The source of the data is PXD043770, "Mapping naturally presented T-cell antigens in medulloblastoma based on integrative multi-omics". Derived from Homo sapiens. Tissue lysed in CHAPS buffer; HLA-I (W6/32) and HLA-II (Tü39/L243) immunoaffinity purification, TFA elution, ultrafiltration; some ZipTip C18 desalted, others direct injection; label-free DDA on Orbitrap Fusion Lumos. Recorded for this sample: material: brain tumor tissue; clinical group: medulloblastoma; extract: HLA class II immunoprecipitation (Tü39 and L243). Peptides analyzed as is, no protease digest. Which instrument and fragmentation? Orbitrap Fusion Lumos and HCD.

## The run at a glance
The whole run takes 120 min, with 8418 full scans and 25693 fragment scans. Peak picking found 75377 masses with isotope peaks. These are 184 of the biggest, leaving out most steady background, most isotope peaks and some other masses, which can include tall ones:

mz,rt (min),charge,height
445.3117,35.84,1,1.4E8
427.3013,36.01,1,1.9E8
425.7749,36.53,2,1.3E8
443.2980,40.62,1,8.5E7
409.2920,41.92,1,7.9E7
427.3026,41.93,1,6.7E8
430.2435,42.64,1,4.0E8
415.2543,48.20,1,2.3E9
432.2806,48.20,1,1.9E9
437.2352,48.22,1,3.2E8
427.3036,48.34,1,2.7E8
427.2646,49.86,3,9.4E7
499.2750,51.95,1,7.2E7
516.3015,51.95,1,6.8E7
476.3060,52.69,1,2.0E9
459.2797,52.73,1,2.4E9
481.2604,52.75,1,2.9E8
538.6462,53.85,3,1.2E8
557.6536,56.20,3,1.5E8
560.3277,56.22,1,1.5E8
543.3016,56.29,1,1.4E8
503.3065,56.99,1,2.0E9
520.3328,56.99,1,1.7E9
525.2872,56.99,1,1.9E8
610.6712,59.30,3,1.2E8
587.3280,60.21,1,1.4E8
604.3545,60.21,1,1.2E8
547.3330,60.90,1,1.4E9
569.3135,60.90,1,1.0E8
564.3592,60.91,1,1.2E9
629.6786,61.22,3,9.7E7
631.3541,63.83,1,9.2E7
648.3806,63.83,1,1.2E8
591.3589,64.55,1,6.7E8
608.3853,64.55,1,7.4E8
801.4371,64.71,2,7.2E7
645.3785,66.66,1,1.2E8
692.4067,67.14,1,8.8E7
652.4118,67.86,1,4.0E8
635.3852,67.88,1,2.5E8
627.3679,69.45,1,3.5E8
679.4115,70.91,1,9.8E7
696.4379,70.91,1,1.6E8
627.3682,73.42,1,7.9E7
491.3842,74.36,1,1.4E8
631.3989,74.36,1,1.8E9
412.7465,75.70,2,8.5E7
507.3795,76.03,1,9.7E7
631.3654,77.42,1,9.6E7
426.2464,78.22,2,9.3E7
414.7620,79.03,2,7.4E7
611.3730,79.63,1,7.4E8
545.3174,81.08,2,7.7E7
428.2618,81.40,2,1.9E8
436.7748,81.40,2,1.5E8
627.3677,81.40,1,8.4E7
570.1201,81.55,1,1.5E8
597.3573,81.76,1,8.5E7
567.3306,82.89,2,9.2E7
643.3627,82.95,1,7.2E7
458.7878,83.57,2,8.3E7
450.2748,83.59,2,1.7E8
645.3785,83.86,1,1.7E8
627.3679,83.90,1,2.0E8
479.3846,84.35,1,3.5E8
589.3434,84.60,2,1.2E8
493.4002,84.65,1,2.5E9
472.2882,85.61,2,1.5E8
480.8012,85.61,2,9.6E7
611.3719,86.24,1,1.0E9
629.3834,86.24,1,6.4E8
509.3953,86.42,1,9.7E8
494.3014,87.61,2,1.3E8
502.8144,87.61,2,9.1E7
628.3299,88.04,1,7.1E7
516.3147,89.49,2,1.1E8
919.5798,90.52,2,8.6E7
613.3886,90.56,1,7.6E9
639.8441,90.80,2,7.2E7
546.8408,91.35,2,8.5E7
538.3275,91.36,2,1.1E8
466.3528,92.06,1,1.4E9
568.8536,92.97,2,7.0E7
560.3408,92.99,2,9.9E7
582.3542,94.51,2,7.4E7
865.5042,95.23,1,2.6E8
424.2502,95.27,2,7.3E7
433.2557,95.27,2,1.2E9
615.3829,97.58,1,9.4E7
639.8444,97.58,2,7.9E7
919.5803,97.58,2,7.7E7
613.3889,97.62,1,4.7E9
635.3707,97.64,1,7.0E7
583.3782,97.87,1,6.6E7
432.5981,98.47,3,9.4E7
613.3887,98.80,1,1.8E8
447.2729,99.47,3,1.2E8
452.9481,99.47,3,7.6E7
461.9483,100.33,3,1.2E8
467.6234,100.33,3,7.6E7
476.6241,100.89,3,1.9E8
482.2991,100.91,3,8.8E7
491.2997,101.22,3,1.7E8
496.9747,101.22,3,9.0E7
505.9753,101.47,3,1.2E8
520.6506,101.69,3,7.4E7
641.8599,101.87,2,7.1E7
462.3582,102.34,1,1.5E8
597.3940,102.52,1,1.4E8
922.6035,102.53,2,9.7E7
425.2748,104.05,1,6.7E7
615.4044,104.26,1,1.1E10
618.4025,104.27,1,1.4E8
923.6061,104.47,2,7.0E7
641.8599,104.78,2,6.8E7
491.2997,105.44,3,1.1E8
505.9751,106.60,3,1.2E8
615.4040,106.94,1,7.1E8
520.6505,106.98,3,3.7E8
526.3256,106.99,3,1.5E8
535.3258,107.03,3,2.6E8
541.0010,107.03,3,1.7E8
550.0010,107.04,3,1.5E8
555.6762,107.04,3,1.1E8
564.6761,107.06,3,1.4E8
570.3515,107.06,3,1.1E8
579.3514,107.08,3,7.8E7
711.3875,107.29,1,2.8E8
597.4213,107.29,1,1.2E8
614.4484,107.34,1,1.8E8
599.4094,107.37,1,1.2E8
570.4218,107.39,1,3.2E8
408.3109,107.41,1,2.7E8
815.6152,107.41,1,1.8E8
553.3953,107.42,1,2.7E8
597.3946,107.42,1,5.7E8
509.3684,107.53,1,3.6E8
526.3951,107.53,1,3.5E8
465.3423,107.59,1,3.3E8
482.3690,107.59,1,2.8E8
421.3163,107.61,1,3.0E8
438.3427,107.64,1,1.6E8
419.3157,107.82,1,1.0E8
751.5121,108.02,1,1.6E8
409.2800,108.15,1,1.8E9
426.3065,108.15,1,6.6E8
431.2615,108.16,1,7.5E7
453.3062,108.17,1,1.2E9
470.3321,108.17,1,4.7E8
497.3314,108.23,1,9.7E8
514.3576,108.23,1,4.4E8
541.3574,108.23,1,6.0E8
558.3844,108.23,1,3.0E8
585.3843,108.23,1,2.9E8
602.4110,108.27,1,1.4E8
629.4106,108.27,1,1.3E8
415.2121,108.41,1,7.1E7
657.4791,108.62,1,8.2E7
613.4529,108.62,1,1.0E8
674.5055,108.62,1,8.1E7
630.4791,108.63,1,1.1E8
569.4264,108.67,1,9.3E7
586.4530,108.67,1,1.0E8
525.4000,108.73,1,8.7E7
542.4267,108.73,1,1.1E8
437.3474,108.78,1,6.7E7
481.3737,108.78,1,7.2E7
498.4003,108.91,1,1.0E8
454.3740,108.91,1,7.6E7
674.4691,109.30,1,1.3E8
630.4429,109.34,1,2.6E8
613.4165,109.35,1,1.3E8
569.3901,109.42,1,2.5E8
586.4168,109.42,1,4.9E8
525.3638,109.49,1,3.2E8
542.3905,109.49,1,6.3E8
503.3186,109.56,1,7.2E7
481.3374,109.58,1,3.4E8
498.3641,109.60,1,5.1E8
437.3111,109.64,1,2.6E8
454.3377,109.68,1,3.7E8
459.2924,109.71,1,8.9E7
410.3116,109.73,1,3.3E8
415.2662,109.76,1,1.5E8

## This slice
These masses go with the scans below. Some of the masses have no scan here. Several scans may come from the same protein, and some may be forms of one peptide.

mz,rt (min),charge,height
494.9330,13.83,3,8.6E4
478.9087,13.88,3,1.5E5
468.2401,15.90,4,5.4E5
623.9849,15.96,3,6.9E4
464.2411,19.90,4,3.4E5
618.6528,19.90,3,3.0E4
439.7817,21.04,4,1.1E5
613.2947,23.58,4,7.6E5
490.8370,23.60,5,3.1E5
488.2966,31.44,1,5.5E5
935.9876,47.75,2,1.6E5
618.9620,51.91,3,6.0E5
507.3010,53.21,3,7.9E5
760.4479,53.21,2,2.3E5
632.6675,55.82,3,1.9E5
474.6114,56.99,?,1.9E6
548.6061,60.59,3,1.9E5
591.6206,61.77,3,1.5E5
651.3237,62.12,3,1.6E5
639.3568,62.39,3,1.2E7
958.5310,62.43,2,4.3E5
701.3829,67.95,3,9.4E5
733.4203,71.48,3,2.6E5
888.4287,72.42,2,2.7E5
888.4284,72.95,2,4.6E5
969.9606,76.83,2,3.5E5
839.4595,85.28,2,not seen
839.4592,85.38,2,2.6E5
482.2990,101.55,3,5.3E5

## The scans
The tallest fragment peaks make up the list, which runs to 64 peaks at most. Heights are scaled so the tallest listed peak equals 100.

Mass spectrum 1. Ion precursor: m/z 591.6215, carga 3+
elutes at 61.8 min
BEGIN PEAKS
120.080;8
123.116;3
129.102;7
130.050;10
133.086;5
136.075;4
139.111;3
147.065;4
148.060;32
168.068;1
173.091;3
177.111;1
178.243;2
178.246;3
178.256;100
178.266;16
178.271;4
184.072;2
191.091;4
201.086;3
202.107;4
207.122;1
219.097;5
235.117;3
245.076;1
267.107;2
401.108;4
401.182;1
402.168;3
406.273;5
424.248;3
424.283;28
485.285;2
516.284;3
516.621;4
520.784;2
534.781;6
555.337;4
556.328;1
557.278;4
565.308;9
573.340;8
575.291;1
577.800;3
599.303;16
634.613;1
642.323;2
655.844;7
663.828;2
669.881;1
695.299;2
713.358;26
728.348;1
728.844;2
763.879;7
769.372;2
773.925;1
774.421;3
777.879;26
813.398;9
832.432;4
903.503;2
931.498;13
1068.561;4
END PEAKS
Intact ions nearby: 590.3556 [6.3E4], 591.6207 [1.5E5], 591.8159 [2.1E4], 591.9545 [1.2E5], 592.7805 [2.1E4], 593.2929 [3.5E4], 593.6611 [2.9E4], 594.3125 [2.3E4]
Fragment ions:
m/z 148.06: y1
m/z 713.36: b12^2+
m/z 777.88: b13^2+
m/z 599.30: b10^2+
m/z 931.50: b8
m/z 130.05: y1-H2O
m/z 813.40: b14^2+
m/z 655.84: b11^2+
m/z 129.10: a2
m/z 534.78: b9^2+
m/z 219.10: y2
m/z 832.43: b7
m/z 136.08: immonium Y
m/z 1068.56: b9
m/z 201.09: y2-H2O
m/z 769.37: b13-NH3^2+
m/z 903.50: a8
Potential peptides:
#1 VGDYRQLVHELDEAE [0.99]
Protein: Proteasome activator complex subunit 1 (PSME1, Q06323)

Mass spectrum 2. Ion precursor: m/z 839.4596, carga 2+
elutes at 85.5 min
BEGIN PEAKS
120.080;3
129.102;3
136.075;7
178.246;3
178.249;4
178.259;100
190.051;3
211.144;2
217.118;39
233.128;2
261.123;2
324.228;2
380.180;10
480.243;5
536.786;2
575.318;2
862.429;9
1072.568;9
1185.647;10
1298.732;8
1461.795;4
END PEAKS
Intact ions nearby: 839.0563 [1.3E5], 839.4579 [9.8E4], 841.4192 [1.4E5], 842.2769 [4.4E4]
Fragment ions:
m/z 217.12: y2
m/z 1185.65: b11
m/z 380.18: y3
m/z 1072.57: b10
m/z 862.43: b8
m/z 1298.73: b12
m/z 136.08: immonium Y
m/z 480.24: b9^2+
m/z 1461.80: b13
m/z 120.08: immonium F
m/z 261.12: internal-YP
m/z 536.79: b10^2+
m/z 324.23: internal-PLL
m/z 233.13: internal-YP-CO
m/z 211.14: internal-PL
m/z 575.32: b5
Potential peptides:
#1 DLKAFSAEPLLIYPT [0.99]
Protein: Procollagen galactosyltransferase 2 (COLGALT2, Q8IYK4)

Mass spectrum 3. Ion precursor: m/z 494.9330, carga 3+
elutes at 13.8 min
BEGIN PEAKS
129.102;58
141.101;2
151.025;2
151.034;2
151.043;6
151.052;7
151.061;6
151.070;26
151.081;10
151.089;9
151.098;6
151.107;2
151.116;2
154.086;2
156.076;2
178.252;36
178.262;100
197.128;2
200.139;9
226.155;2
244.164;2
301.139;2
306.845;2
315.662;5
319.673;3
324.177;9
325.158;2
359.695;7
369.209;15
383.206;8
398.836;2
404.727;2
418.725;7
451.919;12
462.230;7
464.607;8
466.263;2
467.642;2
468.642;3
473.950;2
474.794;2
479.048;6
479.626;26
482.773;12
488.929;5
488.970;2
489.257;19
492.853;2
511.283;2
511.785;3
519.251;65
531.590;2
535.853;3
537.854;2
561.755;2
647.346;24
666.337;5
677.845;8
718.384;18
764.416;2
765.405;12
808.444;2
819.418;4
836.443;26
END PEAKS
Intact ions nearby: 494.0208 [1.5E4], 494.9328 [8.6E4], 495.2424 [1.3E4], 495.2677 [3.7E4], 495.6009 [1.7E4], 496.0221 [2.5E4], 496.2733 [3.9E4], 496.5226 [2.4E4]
Fragment ions:
m/z 519.25: y5
m/z 836.44: b7
m/z 647.35: y6
m/z 489.26: prec-NH3^3+
m/z 718.38: y7
m/z 765.41: b6
m/z 482.77: b8^2+
m/z 324.18: y6^2+
m/z 677.85: y12^2+
m/z 383.21: b6^2+
m/z 359.70: y7^2+
m/z 418.73: b7^2+
m/z 462.23: y4
m/z 315.66: y6-NH3^2+
m/z 488.93: prec-H2O^3+
m/z 666.34: b5
m/z 819.42: b7-NH3
m/z 511.79: b9^2+ 13C
m/z 511.28: b9^2+
m/z 808.44: a7
m/z 325.16: b5-NH3^2+
Potential peptides:
#1 KSRMYVAKGSARE [0.99]
Protein: Thrombospondin-2 (THBS2, P35442)

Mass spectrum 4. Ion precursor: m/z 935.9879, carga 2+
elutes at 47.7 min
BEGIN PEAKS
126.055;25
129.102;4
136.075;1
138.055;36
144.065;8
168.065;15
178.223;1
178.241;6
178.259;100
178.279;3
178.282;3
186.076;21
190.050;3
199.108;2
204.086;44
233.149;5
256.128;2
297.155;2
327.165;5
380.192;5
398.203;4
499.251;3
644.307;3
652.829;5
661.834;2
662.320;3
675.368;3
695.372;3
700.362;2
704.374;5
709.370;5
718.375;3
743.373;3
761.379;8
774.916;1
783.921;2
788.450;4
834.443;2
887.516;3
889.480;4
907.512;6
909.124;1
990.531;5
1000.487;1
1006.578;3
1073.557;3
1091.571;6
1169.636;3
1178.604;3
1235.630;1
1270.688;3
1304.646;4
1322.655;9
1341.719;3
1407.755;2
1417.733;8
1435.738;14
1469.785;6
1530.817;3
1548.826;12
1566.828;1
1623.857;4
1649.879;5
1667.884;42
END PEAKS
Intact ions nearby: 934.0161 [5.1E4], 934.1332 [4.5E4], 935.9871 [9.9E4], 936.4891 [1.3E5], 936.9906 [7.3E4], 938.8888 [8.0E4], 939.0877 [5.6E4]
Fragment ions: none
Potential peptides: unidentified

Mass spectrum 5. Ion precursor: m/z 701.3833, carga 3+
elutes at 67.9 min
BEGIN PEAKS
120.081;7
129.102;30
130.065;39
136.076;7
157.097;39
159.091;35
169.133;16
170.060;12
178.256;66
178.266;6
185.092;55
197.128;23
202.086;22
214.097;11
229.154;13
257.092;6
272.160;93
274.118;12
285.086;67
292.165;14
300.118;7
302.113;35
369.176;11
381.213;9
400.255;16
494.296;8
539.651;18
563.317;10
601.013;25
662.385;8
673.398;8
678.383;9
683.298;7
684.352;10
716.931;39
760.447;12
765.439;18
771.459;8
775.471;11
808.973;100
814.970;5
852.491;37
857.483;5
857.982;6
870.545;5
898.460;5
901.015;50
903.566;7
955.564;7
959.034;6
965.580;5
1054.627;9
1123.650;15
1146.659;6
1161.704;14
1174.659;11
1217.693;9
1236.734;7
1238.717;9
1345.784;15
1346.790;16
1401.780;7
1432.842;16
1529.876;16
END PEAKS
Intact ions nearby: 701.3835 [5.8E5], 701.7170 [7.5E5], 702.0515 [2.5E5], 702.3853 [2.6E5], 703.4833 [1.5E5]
Fragment ions:
m/z 808.97: y15^2+
m/z 272.16: y3
m/z 185.09: internal-PS
m/z 901.02: y17^2+
m/z 157.10: y2-H2O
m/z 716.93: y13^2+
m/z 852.49: y16^2+
m/z 159.09: immonium W
m/z 302.11: b2
m/z 601.01: y17^3+
m/z 197.13: internal-PV
m/z 400.26: y4
m/z 169.13: internal-PV-CO
m/z 1432.84: y13
m/z 1123.65: y10
m/z 292.17: internal-YK
m/z 274.12: a2
m/z 760.45: y14^2+
m/z 775.47: y7
m/z 369.18: internal-PSPS
m/z 563.32: y5
m/z 381.21: internal-PSPV
m/z 662.39: y6
m/z 494.30: internal-PSPVL
m/z 1236.73: y11
m/z 903.57: y8
m/z 136.08: immonium Y
m/z 300.12: internal-DPS
Potential peptides:
#1 WDPSPSPVLGYKIVYKPVG [0.99]
Protein: Collagen alpha-1(XII) chain (COL12A1, Q99715)

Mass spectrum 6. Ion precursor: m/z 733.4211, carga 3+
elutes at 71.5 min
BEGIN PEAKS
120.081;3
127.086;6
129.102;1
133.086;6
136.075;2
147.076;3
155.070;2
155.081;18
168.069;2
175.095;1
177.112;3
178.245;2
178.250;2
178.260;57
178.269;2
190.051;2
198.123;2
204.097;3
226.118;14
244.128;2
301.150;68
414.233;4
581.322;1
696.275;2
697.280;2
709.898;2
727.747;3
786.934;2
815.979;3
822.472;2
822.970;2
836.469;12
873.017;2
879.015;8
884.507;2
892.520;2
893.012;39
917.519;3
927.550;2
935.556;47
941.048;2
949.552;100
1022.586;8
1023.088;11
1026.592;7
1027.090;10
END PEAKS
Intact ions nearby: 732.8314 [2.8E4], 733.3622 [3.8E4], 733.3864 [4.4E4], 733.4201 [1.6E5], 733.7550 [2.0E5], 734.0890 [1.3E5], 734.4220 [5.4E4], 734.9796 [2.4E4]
Fragment ions:
m/z 949.55: b18^2+
m/z 301.15: y4
m/z 893.01: b17^2+
m/z 155.08: b2
m/z 226.12: internal-PGA
m/z 836.47: b16^2+
m/z 1023.09: y20^2+ 13C
m/z 1027.09: b20^2+ 13C
m/z 1022.59: y20^2+
m/z 1026.59: b20^2+
m/z 127.09: a2
m/z 414.23: y5
m/z 147.08: y2
m/z 204.10: y3
m/z 727.75: prec-NH3^3+
m/z 120.08: immonium F
m/z 917.52: y18^2+
m/z 941.05: b18-NH3^2+
m/z 786.93: b15^2+
m/z 709.90: b13^2+
m/z 581.32: b11^2+
Potential peptides:
#1 GPPLPRPLGFERTPGVLLPGAG [0.90]
Protein: Putative EP400-like protein (EP400P1, Q6ZTU2) (or a close relative)

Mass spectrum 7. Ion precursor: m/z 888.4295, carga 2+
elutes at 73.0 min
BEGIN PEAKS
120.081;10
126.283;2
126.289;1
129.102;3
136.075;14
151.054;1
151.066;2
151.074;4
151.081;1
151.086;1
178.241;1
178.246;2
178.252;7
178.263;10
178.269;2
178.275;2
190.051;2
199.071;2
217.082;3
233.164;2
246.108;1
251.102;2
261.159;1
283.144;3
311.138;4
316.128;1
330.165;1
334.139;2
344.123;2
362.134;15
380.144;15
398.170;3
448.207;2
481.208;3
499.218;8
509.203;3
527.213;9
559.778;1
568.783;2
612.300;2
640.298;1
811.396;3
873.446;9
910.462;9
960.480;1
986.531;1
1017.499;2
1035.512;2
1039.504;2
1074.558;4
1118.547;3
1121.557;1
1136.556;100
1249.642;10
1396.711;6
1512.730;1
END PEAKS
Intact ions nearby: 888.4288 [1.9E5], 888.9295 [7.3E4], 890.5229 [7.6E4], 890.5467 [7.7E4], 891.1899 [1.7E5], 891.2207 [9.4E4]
Fragment ions:
m/z 1136.56: y10
m/z 362.13: b3-H2O
m/z 380.14: b3
m/z 136.08: immonium Y
m/z 1249.64: y11
m/z 120.08: immonium F
m/z 527.21: b4
m/z 910.46: y8
m/z 499.22: a4
m/z 1396.71: y12
m/z 311.14: internal-YF
m/z 509.20: b4-H2O
m/z 283.14: internal-YF-CO
m/z 398.17: internal-SYF
m/z 811.40: y7
m/z 217.08: b2
m/z 1118.55: y10-H2O
m/z 1039.50: y9
m/z 199.07: b2-H2O
m/z 612.30: a5
m/z 568.78: y10^2+
m/z 233.16: internal-FI-CO
m/z 251.10: internal-SY
m/z 246.11: y3-H2O
m/z 559.78: y10-H2O^2+
m/z 1121.56: b9
m/z 261.16: internal-FI
m/z 640.30: b5
m/z 1512.73: b12
Potential peptides:
#1 ESYFIPEVRIYDSGT [0.99]
Protein: Platelet endothelial cell adhesion molecule (PECAM1, P16284)

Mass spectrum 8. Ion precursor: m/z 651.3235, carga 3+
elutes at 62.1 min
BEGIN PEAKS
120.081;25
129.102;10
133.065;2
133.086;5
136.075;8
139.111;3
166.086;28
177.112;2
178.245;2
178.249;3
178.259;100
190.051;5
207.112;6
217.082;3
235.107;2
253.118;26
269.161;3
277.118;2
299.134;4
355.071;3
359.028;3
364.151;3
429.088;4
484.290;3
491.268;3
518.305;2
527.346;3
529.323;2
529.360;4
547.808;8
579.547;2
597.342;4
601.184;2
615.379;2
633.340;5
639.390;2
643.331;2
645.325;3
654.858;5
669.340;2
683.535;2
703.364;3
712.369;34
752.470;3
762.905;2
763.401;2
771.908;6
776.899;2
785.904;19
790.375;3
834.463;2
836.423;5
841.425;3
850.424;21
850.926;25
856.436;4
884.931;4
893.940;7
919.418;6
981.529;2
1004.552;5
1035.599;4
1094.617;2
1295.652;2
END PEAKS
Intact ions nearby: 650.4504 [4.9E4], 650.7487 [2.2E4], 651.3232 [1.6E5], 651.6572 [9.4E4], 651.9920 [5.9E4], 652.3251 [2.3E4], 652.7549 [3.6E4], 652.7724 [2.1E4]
Fragment ions:
m/z 712.37: b12^2+
m/z 166.09: y1
m/z 253.12: y2
m/z 850.93: b14^2+ 13C
m/z 120.08: immonium F
m/z 850.42: b14^2+
m/z 785.90: b13^2+
m/z 547.81: b9^2+
m/z 893.94: b15^2+
m/z 654.86: b11^2+
m/z 884.93: b15-H2O^2+
m/z 597.34: b10^2+
m/z 217.08: internal-SE
m/z 841.43: b14-H2O^2+
m/z 491.27: b8^2+
m/z 703.36: b12-H2O^2+
m/z 645.33: prec-H2O^3+
m/z 364.15: y3-H2O
m/z 1094.62: b9
m/z 235.11: y2-H2O
m/z 277.12: internal-FE
m/z 834.46: b7
m/z 776.90: b13-H2O^2+
m/z 981.53: b8
Potential peptides:
#1 KPSERHVFIVDDFESF [0.99]
Protein: Collagen alpha-1(XII) chain (COL12A1, Q99715)
Looks chimeric with: KNPSFSEEPWLEIKHL/3 at m/z 652.01, with y2 269.16, y6 752.47, b7 790.38, b8 919.42, y8 1035.60

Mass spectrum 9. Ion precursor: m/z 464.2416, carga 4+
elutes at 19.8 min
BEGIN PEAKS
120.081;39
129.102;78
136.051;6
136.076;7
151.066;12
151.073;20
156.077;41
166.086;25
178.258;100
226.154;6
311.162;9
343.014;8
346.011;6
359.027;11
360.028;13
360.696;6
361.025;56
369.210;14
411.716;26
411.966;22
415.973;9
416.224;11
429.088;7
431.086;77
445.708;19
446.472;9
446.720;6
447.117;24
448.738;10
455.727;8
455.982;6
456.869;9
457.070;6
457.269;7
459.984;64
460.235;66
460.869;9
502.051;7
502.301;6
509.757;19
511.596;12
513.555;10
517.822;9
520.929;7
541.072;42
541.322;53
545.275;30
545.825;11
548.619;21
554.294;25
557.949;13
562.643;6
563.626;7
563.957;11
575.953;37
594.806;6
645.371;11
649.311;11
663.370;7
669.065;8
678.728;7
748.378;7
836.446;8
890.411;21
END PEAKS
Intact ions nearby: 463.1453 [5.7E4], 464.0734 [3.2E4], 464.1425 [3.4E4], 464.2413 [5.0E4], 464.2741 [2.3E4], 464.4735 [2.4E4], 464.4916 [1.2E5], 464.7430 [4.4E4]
Against scan 3, this peptide measures about 371.16 Da heavier. The peaks in common include scan 3's b7. Shifted by that mass, divided by the ion's charge: that scan's y5 to 890.41 (y8 here), y6^2+ to 509.76 (y9^2+ here), y7^2+ to 545.28 (y10^2+ here).
Fragment ions:
m/z 460.24: prec-NH3^4+ 13C
m/z 459.98: prec-NH3^4+
m/z 120.08: immonium F
m/z 575.95: y15^3+
m/z 545.28: y10^2+
m/z 166.09: y1
m/z 890.41: y8
m/z 509.76: y9^2+
m/z 445.71: y8^2+
m/z 563.96: b15^3+ 13C
m/z 649.31: b5-NH3
m/z 836.45: b7
m/z 563.63: b15^3+
m/z 748.38: b6-NH3
m/z 136.08: immonium Y
m/z 594.81: y11^2+
Potential peptides:
#1 KSRMYVAKGSARESHF [0.90]
Protein: Thrombospondin-2 (THBS2, P35442)

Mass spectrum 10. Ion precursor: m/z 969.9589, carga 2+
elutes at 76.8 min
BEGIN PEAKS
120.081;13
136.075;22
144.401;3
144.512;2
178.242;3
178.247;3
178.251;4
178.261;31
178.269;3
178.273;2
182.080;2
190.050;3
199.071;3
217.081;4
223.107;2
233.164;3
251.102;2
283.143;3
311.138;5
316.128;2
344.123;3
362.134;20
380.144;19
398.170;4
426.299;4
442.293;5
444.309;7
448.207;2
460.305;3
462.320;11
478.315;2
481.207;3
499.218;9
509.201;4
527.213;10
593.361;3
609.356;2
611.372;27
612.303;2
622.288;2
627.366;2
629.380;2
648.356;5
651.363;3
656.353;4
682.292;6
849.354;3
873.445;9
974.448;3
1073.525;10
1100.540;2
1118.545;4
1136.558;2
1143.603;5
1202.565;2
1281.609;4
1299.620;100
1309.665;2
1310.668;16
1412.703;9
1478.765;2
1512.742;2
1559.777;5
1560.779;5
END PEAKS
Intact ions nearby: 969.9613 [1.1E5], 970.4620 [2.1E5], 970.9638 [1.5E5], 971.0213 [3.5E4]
Compared with scan 7, this peptide measures about 163.06 Da heavier. Shared peaks include that scan's b2, b3, b4 and b12. Shifted by that mass: scan 7's y7 to 974.45 (y8 here), y8 to 1073.53 (y9 here), y9 to 1202.57 (y10 here), y10 to 1299.62 (y11 here), y11 to 1412.70 (y12 here).
Fragment ions:
m/z 1299.62: y11
m/z 136.08: immonium Y
m/z 362.13: b3-H2O
m/z 380.14: b3
m/z 120.08: immonium F
m/z 1073.53: y9
m/z 527.21: b4
m/z 499.22: a4
m/z 1412.70: y12
m/z 1560.78: y13 13C
m/z 311.14: internal-YF
m/z 1559.78: y13
m/z 1281.61: y11-H2O
m/z 217.08: b2
m/z 509.20: b4-H2O
m/z 398.17: internal-SYF
m/z 199.07: b2-H2O
m/z 283.14: internal-YF-CO
m/z 974.45: y8
m/z 182.08: y1
m/z 622.29: b5-H2O
m/z 251.10: internal-SY
m/z 1202.57: y10
m/z 1512.74: b12
m/z 223.11: internal-SY-CO
Potential peptides:
#1 ESYFIPEVRIYDSGTY [0.99]
Protein: Platelet endothelial cell adhesion molecule (PECAM1, P16284)

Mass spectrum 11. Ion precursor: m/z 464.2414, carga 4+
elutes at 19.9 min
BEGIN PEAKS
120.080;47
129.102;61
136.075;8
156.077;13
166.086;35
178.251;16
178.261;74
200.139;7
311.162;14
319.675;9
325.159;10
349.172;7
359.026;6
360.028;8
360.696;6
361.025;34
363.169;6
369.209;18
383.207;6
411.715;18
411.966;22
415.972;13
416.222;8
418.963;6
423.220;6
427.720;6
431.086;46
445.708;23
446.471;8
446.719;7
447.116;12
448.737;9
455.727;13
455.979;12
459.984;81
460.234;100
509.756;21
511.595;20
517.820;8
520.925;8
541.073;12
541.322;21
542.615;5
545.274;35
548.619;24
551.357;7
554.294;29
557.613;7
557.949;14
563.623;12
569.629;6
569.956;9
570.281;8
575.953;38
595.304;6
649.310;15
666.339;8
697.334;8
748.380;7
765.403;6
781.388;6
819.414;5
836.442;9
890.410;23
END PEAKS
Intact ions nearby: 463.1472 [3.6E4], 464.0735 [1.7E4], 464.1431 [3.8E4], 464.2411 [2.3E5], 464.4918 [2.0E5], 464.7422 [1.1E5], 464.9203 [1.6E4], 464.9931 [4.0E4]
The same precursor as scan 9 and at about the same time. Recurring here: scan 9's b7, b15^3+, y1, y8, y8^2+, y9^2+, y10^2+ and y15^3+.
Fragment ions:
m/z 460.23: prec-NH3^4+ 13C
m/z 459.98: prec-NH3^4+
m/z 120.08: immonium F
m/z 575.95: y15^3+
m/z 166.09: y1
m/z 545.27: y10^2+
m/z 445.71: y8^2+
m/z 890.41: y8
m/z 509.76: y9^2+
m/z 649.31: b5-NH3
m/z 563.62: b15^3+
m/z 325.16: b5-NH3^2+
m/z 836.44: b7
m/z 666.34: b5
m/z 136.08: immonium Y
m/z 748.38: b6-NH3
m/z 765.40: b6
m/z 383.21: b6^2+
m/z 819.41: b7-NH3
Potential peptides:
#1 KSRMYVAKGSARESHF [0.90]
Protein: Thrombospondin-2 (THBS2, P35442)

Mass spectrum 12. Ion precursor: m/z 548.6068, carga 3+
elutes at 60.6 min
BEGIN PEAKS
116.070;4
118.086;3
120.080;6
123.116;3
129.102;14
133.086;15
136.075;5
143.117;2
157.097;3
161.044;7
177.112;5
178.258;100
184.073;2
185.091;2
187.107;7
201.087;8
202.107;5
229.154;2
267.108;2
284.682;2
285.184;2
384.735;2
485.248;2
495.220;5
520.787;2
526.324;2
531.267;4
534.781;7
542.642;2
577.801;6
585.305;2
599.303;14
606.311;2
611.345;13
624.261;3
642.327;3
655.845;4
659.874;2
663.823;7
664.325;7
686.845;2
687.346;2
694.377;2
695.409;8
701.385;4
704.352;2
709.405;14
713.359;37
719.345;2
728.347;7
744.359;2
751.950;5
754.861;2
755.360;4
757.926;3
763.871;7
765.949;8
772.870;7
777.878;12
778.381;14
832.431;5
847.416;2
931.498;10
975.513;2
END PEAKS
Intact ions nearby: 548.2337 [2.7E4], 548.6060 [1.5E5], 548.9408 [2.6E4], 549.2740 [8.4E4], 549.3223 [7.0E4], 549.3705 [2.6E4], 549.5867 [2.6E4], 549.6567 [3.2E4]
Against scan 1, this peptide measures about 129.04 Da lighter. Shared peaks include scan 1's b7, b8, b9^2+, b10^2+, b11^2+, b12^2+ and b13^2+.
Fragment ions:
m/z 713.36: b12^2+
m/z 778.38: b13^2+ 13C
m/z 599.30: b10^2+
m/z 129.10: a2
m/z 777.88: b13^2+
m/z 931.50: b8
m/z 201.09: y2-H2O
m/z 534.78: b9^2+
m/z 772.87: y13^2+
m/z 763.87: y13-H2O^2+
m/z 832.43: b7
m/z 495.22: internal-HELD
m/z 136.08: immonium Y
m/z 655.85: b11^2+
m/z 157.10: b2
m/z 719.35: b6
m/z 687.35: y11^2+ 13C
m/z 744.36: y12^2+
m/z 686.85: y11^2+
m/z 704.35: b12-H2O^2+
Potential peptides:
#1 VGDYRQLVHELDEA [0.99]
Protein: Proteasome activator complex subunit 1 (PSME1, Q06323)

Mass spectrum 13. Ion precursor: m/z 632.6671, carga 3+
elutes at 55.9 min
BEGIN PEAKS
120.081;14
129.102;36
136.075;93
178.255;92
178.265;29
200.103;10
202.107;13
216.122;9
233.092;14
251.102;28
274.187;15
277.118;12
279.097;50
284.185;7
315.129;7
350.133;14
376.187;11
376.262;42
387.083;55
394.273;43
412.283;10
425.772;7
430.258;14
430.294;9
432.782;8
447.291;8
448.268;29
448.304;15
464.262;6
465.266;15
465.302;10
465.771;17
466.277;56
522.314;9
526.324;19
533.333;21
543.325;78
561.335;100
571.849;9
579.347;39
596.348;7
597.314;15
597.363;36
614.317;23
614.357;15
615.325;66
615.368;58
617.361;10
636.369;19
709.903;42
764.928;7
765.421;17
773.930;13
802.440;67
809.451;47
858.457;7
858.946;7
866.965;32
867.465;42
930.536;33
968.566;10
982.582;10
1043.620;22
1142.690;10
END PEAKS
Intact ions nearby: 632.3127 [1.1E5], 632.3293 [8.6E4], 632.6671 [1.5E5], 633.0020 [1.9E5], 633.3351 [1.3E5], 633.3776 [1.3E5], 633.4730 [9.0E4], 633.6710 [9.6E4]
Fragment ions:
m/z 136.08: immonium Y
m/z 802.44: y7
m/z 279.10: b2
m/z 809.45: y14^2+
m/z 867.47: y15^2+ 13C
m/z 709.90: y12^2+
m/z 930.54: y8
m/z 866.97: y15^2+
m/z 251.10: a2
m/z 1043.62: y9
m/z 636.37: y11^2+
m/z 765.42: y13-NH3^2+
m/z 465.77: y8^2+
m/z 274.19: y2
m/z 120.08: immonium F
m/z 350.13: b3
m/z 773.93: y13^2+
m/z 376.19: internal-FEV
m/z 1142.69: y10
m/z 617.36: y5
m/z 571.85: y10^2+
m/z 522.31: y9^2+
m/z 764.93: y13-H2O^2+
m/z 858.46: y15-NH3^2+
m/z 315.13: internal-DAQ
Potential peptides:
#1 YDAQFEVIKGQTIEVR [0.99]
Protein: Platelet endothelial cell adhesion molecule (PECAM1, P16284)

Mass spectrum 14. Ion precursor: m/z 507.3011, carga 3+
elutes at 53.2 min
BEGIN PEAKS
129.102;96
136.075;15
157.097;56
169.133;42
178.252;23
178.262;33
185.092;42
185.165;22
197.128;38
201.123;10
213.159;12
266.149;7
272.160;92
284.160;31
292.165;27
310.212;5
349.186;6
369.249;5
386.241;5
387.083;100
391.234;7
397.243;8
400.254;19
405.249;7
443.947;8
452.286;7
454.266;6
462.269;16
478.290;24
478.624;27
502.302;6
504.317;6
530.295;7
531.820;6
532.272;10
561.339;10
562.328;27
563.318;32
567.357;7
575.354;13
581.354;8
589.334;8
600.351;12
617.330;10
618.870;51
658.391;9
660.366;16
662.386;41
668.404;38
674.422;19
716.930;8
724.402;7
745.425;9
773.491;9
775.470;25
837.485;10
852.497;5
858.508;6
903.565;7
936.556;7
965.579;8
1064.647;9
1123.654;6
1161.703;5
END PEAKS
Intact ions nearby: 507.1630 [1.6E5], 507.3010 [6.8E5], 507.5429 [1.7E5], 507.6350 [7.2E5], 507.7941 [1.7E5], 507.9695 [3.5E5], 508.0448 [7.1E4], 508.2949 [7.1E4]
Against scan 5, the neutral mass is about 582.25 Da lighter. Shared peaks include scan 5's y3, y4, y5, y6, y7, y8, y10 and y13^2+.
Fragment ions:
m/z 272.16: y3
m/z 157.10: a2
m/z 618.87: y11^2+
m/z 169.13: internal-PV-CO
m/z 185.09: b2
m/z 662.39: y6
m/z 668.40: y12^2+
m/z 197.13: internal-PV
m/z 563.32: y5
m/z 284.16: b3
m/z 478.62: y13^3+ 13C
m/z 562.33: y10^2+
m/z 292.17: internal-YK
m/z 775.47: y7
m/z 478.29: y13^3+
m/z 185.17: internal-VL-CO
m/z 400.25: y4
m/z 462.27: internal-LGYK
m/z 136.08: immonium Y
m/z 213.16: internal-VL
m/z 617.33: b6
m/z 658.39: internal-PVLGYK
m/z 745.43: b7
m/z 397.24: b4
m/z 716.93: y13^2+
m/z 589.33: a6
m/z 266.15: b3-H2O
m/z 391.23: internal-VYK
m/z 452.29: y8^2+
m/z 405.25: internal-YKI
m/z 903.57: y8
m/z 530.30: internal-PVLGY
m/z 454.27: b5
m/z 858.51: b8
m/z 504.32: internal-YKIV
m/z 349.19: internal-GYK
m/z 1123.65: y10
m/z 369.25: a4
m/z 310.21: internal-PVL
Potential peptides:
#1 SPVLGYKIVYKPVG [0.99]
Protein: Collagen alpha-1(XII) chain (COL12A1, Q99715)

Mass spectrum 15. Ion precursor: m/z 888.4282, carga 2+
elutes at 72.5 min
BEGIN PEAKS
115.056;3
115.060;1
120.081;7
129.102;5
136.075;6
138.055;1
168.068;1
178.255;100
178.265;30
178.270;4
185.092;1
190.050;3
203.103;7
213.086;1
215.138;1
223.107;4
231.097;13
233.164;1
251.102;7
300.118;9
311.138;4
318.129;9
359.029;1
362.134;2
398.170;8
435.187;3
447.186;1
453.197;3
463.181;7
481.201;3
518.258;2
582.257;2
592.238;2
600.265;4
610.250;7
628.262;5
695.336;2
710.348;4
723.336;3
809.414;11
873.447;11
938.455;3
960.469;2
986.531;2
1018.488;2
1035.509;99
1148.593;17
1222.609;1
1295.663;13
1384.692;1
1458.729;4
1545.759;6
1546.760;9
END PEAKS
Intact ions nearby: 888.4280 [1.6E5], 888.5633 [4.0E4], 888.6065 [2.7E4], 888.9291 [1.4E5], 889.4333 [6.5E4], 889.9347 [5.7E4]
Fragment ions:
m/z 1035.51: y9
m/z 1148.59: y10
m/z 231.10: b2
m/z 1295.66: y11
m/z 809.41: y7
m/z 300.12: b3-H2O
m/z 318.13: b3
m/z 1546.76: y13 13C
m/z 398.17: internal-SYF
m/z 463.18: b4-H2O
m/z 120.08: immonium F
m/z 203.10: a2
m/z 610.25: b5-H2O
m/z 251.10: internal-SY
m/z 1545.76: y13
m/z 136.08: immonium Y
m/z 628.26: b5
m/z 600.27: a5
m/z 223.11: internal-SY-CO
m/z 1458.73: y12
m/z 710.35: y6
m/z 311.14: internal-YF
m/z 938.46: y8
m/z 723.34: b6-H2O
m/z 518.26: y9^2+
m/z 1018.49: y9-NH3
m/z 213.09: b2-H2O
m/z 1222.61: b10
Potential peptides:
#1 TESYFIPEVRIYDSG [0.99]
Protein: Platelet endothelial cell adhesion molecule (PECAM1, P16284)

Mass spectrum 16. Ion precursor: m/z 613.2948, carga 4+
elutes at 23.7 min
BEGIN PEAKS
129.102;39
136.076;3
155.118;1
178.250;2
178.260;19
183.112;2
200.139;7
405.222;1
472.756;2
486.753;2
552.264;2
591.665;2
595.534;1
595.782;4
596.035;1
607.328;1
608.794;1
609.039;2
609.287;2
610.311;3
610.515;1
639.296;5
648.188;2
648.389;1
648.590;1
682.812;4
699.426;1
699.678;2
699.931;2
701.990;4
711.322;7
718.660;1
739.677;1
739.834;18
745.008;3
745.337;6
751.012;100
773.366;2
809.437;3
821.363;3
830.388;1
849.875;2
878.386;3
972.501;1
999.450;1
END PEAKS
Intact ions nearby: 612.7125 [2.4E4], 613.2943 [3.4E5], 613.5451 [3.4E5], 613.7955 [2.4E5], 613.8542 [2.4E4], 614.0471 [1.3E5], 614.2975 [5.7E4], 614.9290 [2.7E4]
Fragment ions:
m/z 751.01: y22^3+
m/z 739.83: y15^2+
m/z 200.14: b2
m/z 711.32: y14^2+
m/z 639.30: y12^2+
m/z 595.78: y11^2+
m/z 682.81: y13^2+
m/z 136.08: immonium Y
m/z 821.36: y16^2+
m/z 878.39: y18^2+
m/z 809.44: b8
m/z 609.04: prec-NH3^4+
m/z 609.29: prec-NH3^4+ 13C
m/z 849.88: y17^2+
m/z 552.26: y10^2+
m/z 183.11: b2-NH3
m/z 486.75: b9^2+
m/z 595.53: y23^4+
m/z 972.50: b9
m/z 405.22: b8^2+
m/z 718.66: y21^3+
m/z 608.79: prec-H2O^4+
Potential peptides:
#1 AKPRNQGGYGGSSSSSSYGSGRRF [0.99]
Protein: Heterogeneous nuclear ribonucleoprotein A1 (HNRNPA1, P09651) (or a close relative)

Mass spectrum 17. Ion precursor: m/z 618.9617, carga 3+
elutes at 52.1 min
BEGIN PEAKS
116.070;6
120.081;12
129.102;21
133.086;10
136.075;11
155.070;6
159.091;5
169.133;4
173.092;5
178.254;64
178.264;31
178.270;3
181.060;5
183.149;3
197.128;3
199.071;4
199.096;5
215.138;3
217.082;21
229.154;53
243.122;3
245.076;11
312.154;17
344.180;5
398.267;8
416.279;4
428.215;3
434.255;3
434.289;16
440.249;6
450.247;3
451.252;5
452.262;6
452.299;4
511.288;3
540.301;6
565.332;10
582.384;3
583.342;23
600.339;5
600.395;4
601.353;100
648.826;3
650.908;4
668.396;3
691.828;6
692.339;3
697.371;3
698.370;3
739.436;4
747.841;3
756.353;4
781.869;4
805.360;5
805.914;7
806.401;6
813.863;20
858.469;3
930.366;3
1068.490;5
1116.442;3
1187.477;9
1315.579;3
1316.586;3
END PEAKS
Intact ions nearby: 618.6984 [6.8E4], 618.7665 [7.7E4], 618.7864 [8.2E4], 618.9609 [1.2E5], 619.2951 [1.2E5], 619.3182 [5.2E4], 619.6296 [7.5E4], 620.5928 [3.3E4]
Fragment ions:
m/z 229.15: y2
m/z 217.08: a2
m/z 813.86: b14^2+
m/z 312.15: internal-PVD
m/z 245.08: b2
m/z 1187.48: b10
m/z 805.91: y14^2+
m/z 540.30: y5
m/z 440.25: internal-KPVD
m/z 344.18: y3
m/z 805.36: b14-NH3^2+
m/z 159.09: immonium W
m/z 739.44: y7
m/z 756.35: b13^2+
m/z 648.83: y11^2+
m/z 1116.44: b9
m/z 1316.59: b11 13C
m/z 1315.58: b11
m/z 698.37: y12^2+
m/z 668.40: y6
m/z 747.84: b13-NH3^2+
m/z 930.37: b8
Potential peptides:
#1 DENTVHM(ox)SWAKPVDPI [0.99]
Protein: Collagen alpha-1(XII) chain (COL12A1, Q99715)

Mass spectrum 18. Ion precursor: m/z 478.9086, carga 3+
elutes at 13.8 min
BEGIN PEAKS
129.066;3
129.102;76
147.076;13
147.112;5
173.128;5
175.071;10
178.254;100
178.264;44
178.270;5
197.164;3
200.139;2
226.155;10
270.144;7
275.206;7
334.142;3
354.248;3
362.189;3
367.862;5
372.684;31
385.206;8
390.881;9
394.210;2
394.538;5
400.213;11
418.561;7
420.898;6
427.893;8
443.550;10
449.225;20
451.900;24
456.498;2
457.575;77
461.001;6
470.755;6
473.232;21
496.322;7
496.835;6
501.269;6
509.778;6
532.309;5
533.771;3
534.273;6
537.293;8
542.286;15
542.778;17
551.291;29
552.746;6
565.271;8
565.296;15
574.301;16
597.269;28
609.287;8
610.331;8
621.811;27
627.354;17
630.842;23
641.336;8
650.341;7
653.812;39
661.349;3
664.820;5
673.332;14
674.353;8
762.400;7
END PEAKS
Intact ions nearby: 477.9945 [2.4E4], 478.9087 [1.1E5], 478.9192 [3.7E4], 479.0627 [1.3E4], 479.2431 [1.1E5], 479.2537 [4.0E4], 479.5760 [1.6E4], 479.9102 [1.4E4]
Fragment ions:
m/z 457.58: prec-CH4SO^3+
m/z 653.81: y13^2+
m/z 551.29: b11^2+
m/z 597.27: y12^2+
m/z 621.81: y13-CH4SO^2+
m/z 473.23: prec-NH3^3+
m/z 542.78: b11-NH3^2+
m/z 627.35: b6
m/z 542.29: b11-H2O^2+
m/z 673.33: b13^2+
m/z 610.33: b6-NH3
m/z 565.27: y12-CH4SO^2+
m/z 270.14: y3-CH4SO
m/z 470.76: b9-NH3^2+
m/z 664.82: b13-NH3^2+
m/z 334.14: y3
Potential peptides:
#1 KLGGRDSRSGSPM(ox)A [0.90]
Protein: Myelin basic protein (MBP, P02686)

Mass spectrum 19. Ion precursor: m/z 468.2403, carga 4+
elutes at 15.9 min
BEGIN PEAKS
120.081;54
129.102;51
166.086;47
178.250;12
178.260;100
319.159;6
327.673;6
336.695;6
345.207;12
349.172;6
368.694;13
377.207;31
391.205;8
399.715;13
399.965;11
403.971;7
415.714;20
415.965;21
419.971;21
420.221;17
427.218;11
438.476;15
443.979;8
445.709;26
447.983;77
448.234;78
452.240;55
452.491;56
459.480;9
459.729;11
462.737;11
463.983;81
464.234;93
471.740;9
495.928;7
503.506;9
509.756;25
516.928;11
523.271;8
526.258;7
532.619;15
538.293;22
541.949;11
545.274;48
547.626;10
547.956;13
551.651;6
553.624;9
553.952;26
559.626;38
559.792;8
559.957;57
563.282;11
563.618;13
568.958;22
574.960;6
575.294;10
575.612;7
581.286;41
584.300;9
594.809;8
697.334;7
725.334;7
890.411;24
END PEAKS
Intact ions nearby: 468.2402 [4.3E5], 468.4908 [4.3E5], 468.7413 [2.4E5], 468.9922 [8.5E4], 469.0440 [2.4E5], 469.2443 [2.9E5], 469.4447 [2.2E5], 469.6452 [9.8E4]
Against scan 9, the neutral mass is about 15.99 Da heavier. Recurring here: that scan's y1, y8, y8^2+, y9^2+, y10^2+ and y11^2+. Moved by the same mass, divided by the ion's charge: that scan's b15^3+ to 568.96, y15^3+ to 581.29.
Fragment ions:
m/z 464.23: prec-NH3^4+ 13C
m/z 463.98: prec-NH3^4+
m/z 452.49: prec-CH4SO^4+ 13C
m/z 452.24: prec-CH4SO^4+
m/z 120.08: immonium F
m/z 545.27: y10^2+
m/z 166.09: y1
m/z 581.29: y15^3+
m/z 445.71: y8^2+
m/z 509.76: y9^2+
m/z 890.41: y8
m/z 568.96: b15^3+
m/z 391.21: b6^2+
m/z 594.81: y11^2+
m/z 523.27: b14^3+
Potential peptides:
#1 KSRM(ox)YVAKGSARESHF [0.90]
Protein: Thrombospondin-2 (THBS2, P35442)

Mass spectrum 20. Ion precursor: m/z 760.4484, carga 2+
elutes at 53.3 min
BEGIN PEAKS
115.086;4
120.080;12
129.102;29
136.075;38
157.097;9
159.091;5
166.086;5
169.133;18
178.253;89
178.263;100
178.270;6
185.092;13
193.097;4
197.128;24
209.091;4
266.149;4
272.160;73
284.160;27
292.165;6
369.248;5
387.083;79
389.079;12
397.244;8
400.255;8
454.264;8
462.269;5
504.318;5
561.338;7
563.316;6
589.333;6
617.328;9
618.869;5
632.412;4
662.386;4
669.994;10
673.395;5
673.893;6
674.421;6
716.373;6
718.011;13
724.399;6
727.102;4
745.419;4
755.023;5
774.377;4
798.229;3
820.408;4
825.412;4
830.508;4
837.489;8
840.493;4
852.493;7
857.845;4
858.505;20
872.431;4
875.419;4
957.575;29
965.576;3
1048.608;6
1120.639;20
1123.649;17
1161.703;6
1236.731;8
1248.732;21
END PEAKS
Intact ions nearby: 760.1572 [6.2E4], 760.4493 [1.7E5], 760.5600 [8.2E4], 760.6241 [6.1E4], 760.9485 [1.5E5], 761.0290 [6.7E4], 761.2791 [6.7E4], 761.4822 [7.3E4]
The same neutral mass as scan 14, in a different charge state and at about the same time. Shared peaks include that scan's b7, b8, y3, y4, y5, y6, y10 and y11^2+.
Fragment ions:
m/z 272.16: y3
m/z 136.08: immonium Y
m/z 957.58: b9
m/z 284.16: b3
m/z 1248.73: b11
m/z 858.51: b8
m/z 1120.64: b10
m/z 1123.65: y10
m/z 185.09: b2
m/z 617.33: b6
m/z 157.10: a2
m/z 1236.73: y11
m/z 400.26: y4
m/z 454.26: b5
m/z 397.24: b4
m/z 673.89: b12^2+ 13C
m/z 563.32: y5
m/z 589.33: a6
m/z 462.27: internal-LGYK
m/z 369.25: a4
m/z 504.32: internal-YKIV
m/z 673.40: b12^2+
m/z 618.87: y11^2+
m/z 266.15: b3-H2O
m/z 745.42: b7
m/z 830.51: a8
m/z 662.39: y6
m/z 840.49: b8-H2O
Potential peptides:
#1 SPVLGYKIVYKPVG [0.99]
Protein: Collagen alpha-1(XII) chain (COL12A1, Q99715)

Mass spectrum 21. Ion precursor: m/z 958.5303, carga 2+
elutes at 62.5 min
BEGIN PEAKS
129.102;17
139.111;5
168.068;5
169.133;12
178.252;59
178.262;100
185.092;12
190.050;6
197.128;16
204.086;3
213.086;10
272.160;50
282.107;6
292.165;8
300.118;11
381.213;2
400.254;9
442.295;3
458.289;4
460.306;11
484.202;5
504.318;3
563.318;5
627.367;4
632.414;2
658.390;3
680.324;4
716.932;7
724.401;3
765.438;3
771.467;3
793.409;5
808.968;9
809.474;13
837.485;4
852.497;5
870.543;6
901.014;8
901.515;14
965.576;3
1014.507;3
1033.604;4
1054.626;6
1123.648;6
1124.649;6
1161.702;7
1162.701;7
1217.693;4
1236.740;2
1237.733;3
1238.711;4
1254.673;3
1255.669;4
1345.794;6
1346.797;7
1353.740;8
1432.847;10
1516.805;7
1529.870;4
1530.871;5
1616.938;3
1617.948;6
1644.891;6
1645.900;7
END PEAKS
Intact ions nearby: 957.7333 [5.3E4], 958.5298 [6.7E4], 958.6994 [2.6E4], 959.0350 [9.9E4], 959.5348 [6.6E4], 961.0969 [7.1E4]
Compared with scan 5, the neutral mass is about 186.08 Da lighter. The peaks in common include scan 5's y5, y10, y11, y13, y13^2+, y15^2+, y16^2+ and y17^2+.
Fragment ions:
m/z 272.16: y3
m/z 901.52: y17^2+ 13C
m/z 809.47: y15^2+ 13C
m/z 185.09: a2
m/z 300.12: b3
m/z 213.09: b2
m/z 1432.85: y13
m/z 808.97: y15^2+
m/z 400.25: y4
m/z 1353.74: b13
m/z 901.01: y17^2+
m/z 716.93: y13^2+
m/z 1645.90: b15 13C
m/z 1516.81: b14
m/z 282.11: b3-H2O
m/z 1124.65: y10 13C
m/z 1644.89: b15
m/z 1617.95: y15 13C
m/z 1123.65: y10
m/z 484.20: b5
m/z 563.32: y5
m/z 852.50: y16^2+
m/z 793.41: b8
m/z 680.32: b7
m/z 1255.67: b12 13C
m/z 1616.94: y15
m/z 1254.67: b12
m/z 658.39: internal-PVLGYK
m/z 504.32: internal-YKIV
m/z 1236.74: y11
m/z 381.21: internal-PSPV
Potential peptides:
#1 DPSPSPVLGYKIVYKPVG [0.99]
Protein: Collagen alpha-1(XII) chain (COL12A1, Q99715)

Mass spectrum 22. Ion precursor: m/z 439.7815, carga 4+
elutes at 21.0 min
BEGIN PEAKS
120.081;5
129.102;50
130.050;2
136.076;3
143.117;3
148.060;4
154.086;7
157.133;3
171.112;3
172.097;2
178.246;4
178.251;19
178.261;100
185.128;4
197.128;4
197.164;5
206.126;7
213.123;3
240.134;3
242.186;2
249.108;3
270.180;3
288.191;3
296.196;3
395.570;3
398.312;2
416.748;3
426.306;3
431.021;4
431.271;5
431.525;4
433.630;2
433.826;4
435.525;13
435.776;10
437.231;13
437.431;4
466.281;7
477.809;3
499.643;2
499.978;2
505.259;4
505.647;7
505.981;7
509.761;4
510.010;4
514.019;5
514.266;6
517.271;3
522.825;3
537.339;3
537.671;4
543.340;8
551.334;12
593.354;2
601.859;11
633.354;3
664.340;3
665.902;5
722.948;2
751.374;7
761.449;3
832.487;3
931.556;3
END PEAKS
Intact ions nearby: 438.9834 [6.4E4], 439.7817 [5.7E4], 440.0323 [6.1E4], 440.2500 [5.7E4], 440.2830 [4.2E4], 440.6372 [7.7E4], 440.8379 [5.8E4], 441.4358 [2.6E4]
Fragment ions:
m/z 435.53: prec-NH3^4+
m/z 551.33: y10^2+
m/z 601.86: y11^2+
m/z 435.78: prec-NH3^4+ 13C
m/z 543.34: y15^3+
m/z 505.98: y14^3+ 13C
m/z 505.65: y14^3+
m/z 466.28: y8^2+
m/z 665.90: y12^2+
m/z 505.26: y4
m/z 148.06: y1
m/z 633.35: y5
m/z 416.75: y7^2+
m/z 832.49: y7
m/z 249.11: y2
m/z 761.45: y6
m/z 296.20: b3-NH3
m/z 270.18: internal-GIV
m/z 426.31: b4
m/z 931.56: y8
m/z 522.83: y9^2+
m/z 398.31: a4
m/z 130.05: y1-H2O
m/z 242.19: b2
Potential peptides:
#1 KLALKTGIVAKKQKTE [0.99]
Protein: Telomerase RNA component interacting RNase (TRIR, Q9BQ61)

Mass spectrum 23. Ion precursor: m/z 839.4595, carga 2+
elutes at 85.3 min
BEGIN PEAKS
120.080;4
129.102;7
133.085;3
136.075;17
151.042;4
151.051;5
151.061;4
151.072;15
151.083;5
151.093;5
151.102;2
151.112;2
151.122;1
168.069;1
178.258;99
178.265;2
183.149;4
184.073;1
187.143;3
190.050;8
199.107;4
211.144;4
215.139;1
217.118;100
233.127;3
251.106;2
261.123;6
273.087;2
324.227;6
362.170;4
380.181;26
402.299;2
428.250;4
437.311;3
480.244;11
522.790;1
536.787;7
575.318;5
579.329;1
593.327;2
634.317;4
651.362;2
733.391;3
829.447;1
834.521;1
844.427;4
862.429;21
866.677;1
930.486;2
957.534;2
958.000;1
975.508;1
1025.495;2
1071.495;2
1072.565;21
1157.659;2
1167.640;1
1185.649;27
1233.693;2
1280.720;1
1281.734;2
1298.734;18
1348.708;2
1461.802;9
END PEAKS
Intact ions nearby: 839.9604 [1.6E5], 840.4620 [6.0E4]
The same precursor as scan 2 and at about the same time. Recurring here: that scan's b9^2+, b10, b10^2+, b11, b12, b13, y2 and y3.
Fragment ions:
m/z 217.12: y2
m/z 1185.65: b11
m/z 380.18: y3
m/z 862.43: b8
m/z 1072.57: b10
m/z 1298.73: b12
m/z 136.08: immonium Y
m/z 480.24: b9^2+
m/z 1461.80: b13
m/z 536.79: b10^2+
m/z 261.12: internal-YP
m/z 324.23: internal-PLL
m/z 575.32: b5
m/z 183.15: internal-PL-CO
m/z 211.14: internal-PL
m/z 428.25: b4
m/z 120.08: immonium F
m/z 362.17: y3-H2O
m/z 199.11: y2-H2O
m/z 733.39: b7
m/z 437.31: internal-PLLI
m/z 233.13: internal-YP-CO
m/z 1157.66: a11
m/z 593.33: b11^2+
m/z 1281.73: b12-H2O 13C
m/z 1280.72: b12-H2O
m/z 1167.64: b11-H2O
Potential peptides:
#1 DLKAFSAEPLLIYPT [0.99]
Protein: Procollagen galactosyltransferase 2 (COLGALT2, Q8IYK4)

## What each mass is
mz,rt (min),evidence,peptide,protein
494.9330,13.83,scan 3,KSRMYVAKGSARE,THBS2
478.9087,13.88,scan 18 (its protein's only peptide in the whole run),KLGGRDSRSGSPM(ox)A,MBP (rests on one peptide)
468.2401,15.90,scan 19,KSRM(ox)YVAKGSARESHF,THBS2
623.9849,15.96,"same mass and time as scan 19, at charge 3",KSRM(ox)YVAKGSARESHF,THBS2
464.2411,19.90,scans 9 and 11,KSRMYVAKGSARESHF,THBS2
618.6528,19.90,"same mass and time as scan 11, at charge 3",KSRMYVAKGSARESHF,THBS2
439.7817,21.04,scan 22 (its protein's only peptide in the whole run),KLALKTGIVAKKQKTE,TRIR (rests on one peptide)
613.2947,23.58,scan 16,AKPRNQGGYGGSSSSSSYGSGRRF,HNRNPA1 (or a close relative)
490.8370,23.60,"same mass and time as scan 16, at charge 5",AKPRNQGGYGGSSSSSSYGSGRRF,HNRNPA1 (or a close relative)
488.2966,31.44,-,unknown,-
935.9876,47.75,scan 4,unknown,-
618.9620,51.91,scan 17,DENTVHM(ox)SWAKPVDPI,COL12A1
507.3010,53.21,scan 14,SPVLGYKIVYKPVG,COL12A1
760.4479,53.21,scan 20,SPVLGYKIVYKPVG,COL12A1
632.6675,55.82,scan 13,YDAQFEVIKGQTIEVR,PECAM1
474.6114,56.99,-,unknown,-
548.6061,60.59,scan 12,VGDYRQLVHELDEA,PSME1
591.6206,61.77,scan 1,VGDYRQLVHELDEAE,PSME1
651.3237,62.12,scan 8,KPSERHVFIVDDFESF,COL12A1
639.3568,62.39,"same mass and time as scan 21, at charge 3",DPSPSPVLGYKIVYKPVG,COL12A1
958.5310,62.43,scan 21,DPSPSPVLGYKIVYKPVG,COL12A1
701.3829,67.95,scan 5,WDPSPSPVLGYKIVYKPVG,COL12A1
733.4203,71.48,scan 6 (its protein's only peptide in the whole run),GPPLPRPLGFERTPGVLLPGAG,EP400P1 (or a close relative) (rests on one peptide)
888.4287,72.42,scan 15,TESYFIPEVRIYDSG,PECAM1
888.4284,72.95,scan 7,ESYFIPEVRIYDSGT,PECAM1
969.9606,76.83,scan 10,ESYFIPEVRIYDSGTY,PECAM1
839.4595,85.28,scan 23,DLKAFSAEPLLIYPT,COLGALT2
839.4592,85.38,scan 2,DLKAFSAEPLLIYPT,COLGALT2
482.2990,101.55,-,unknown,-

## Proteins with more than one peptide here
- Scans 1 and 12: 2 peptides of Proteasome activator complex subunit 1 (PSME1, Q06323). These scans cover residues 194-208 of its 249 residues.
- Scans 3, 9, 11 and 19: 2 peptides of Thrombospondin-2 (THBS2, P35442). These scans cover residues 187-202 of its 1172 residues.
- Scans 5, 8, 14, 17, 20 and 21: 5 peptides of Collagen alpha-1(XII) chain (COL12A1, Q99715). These scans cover residues 37-52, 2136-2154 and 2474-2489 of its 3063 residues.
- Scans 7, 10, 13 and 15: 4 peptides of Platelet endothelial cell adhesion molecule (PECAM1, P16284). These scans cover residues 91-107 and 415-430 of its 738 residues.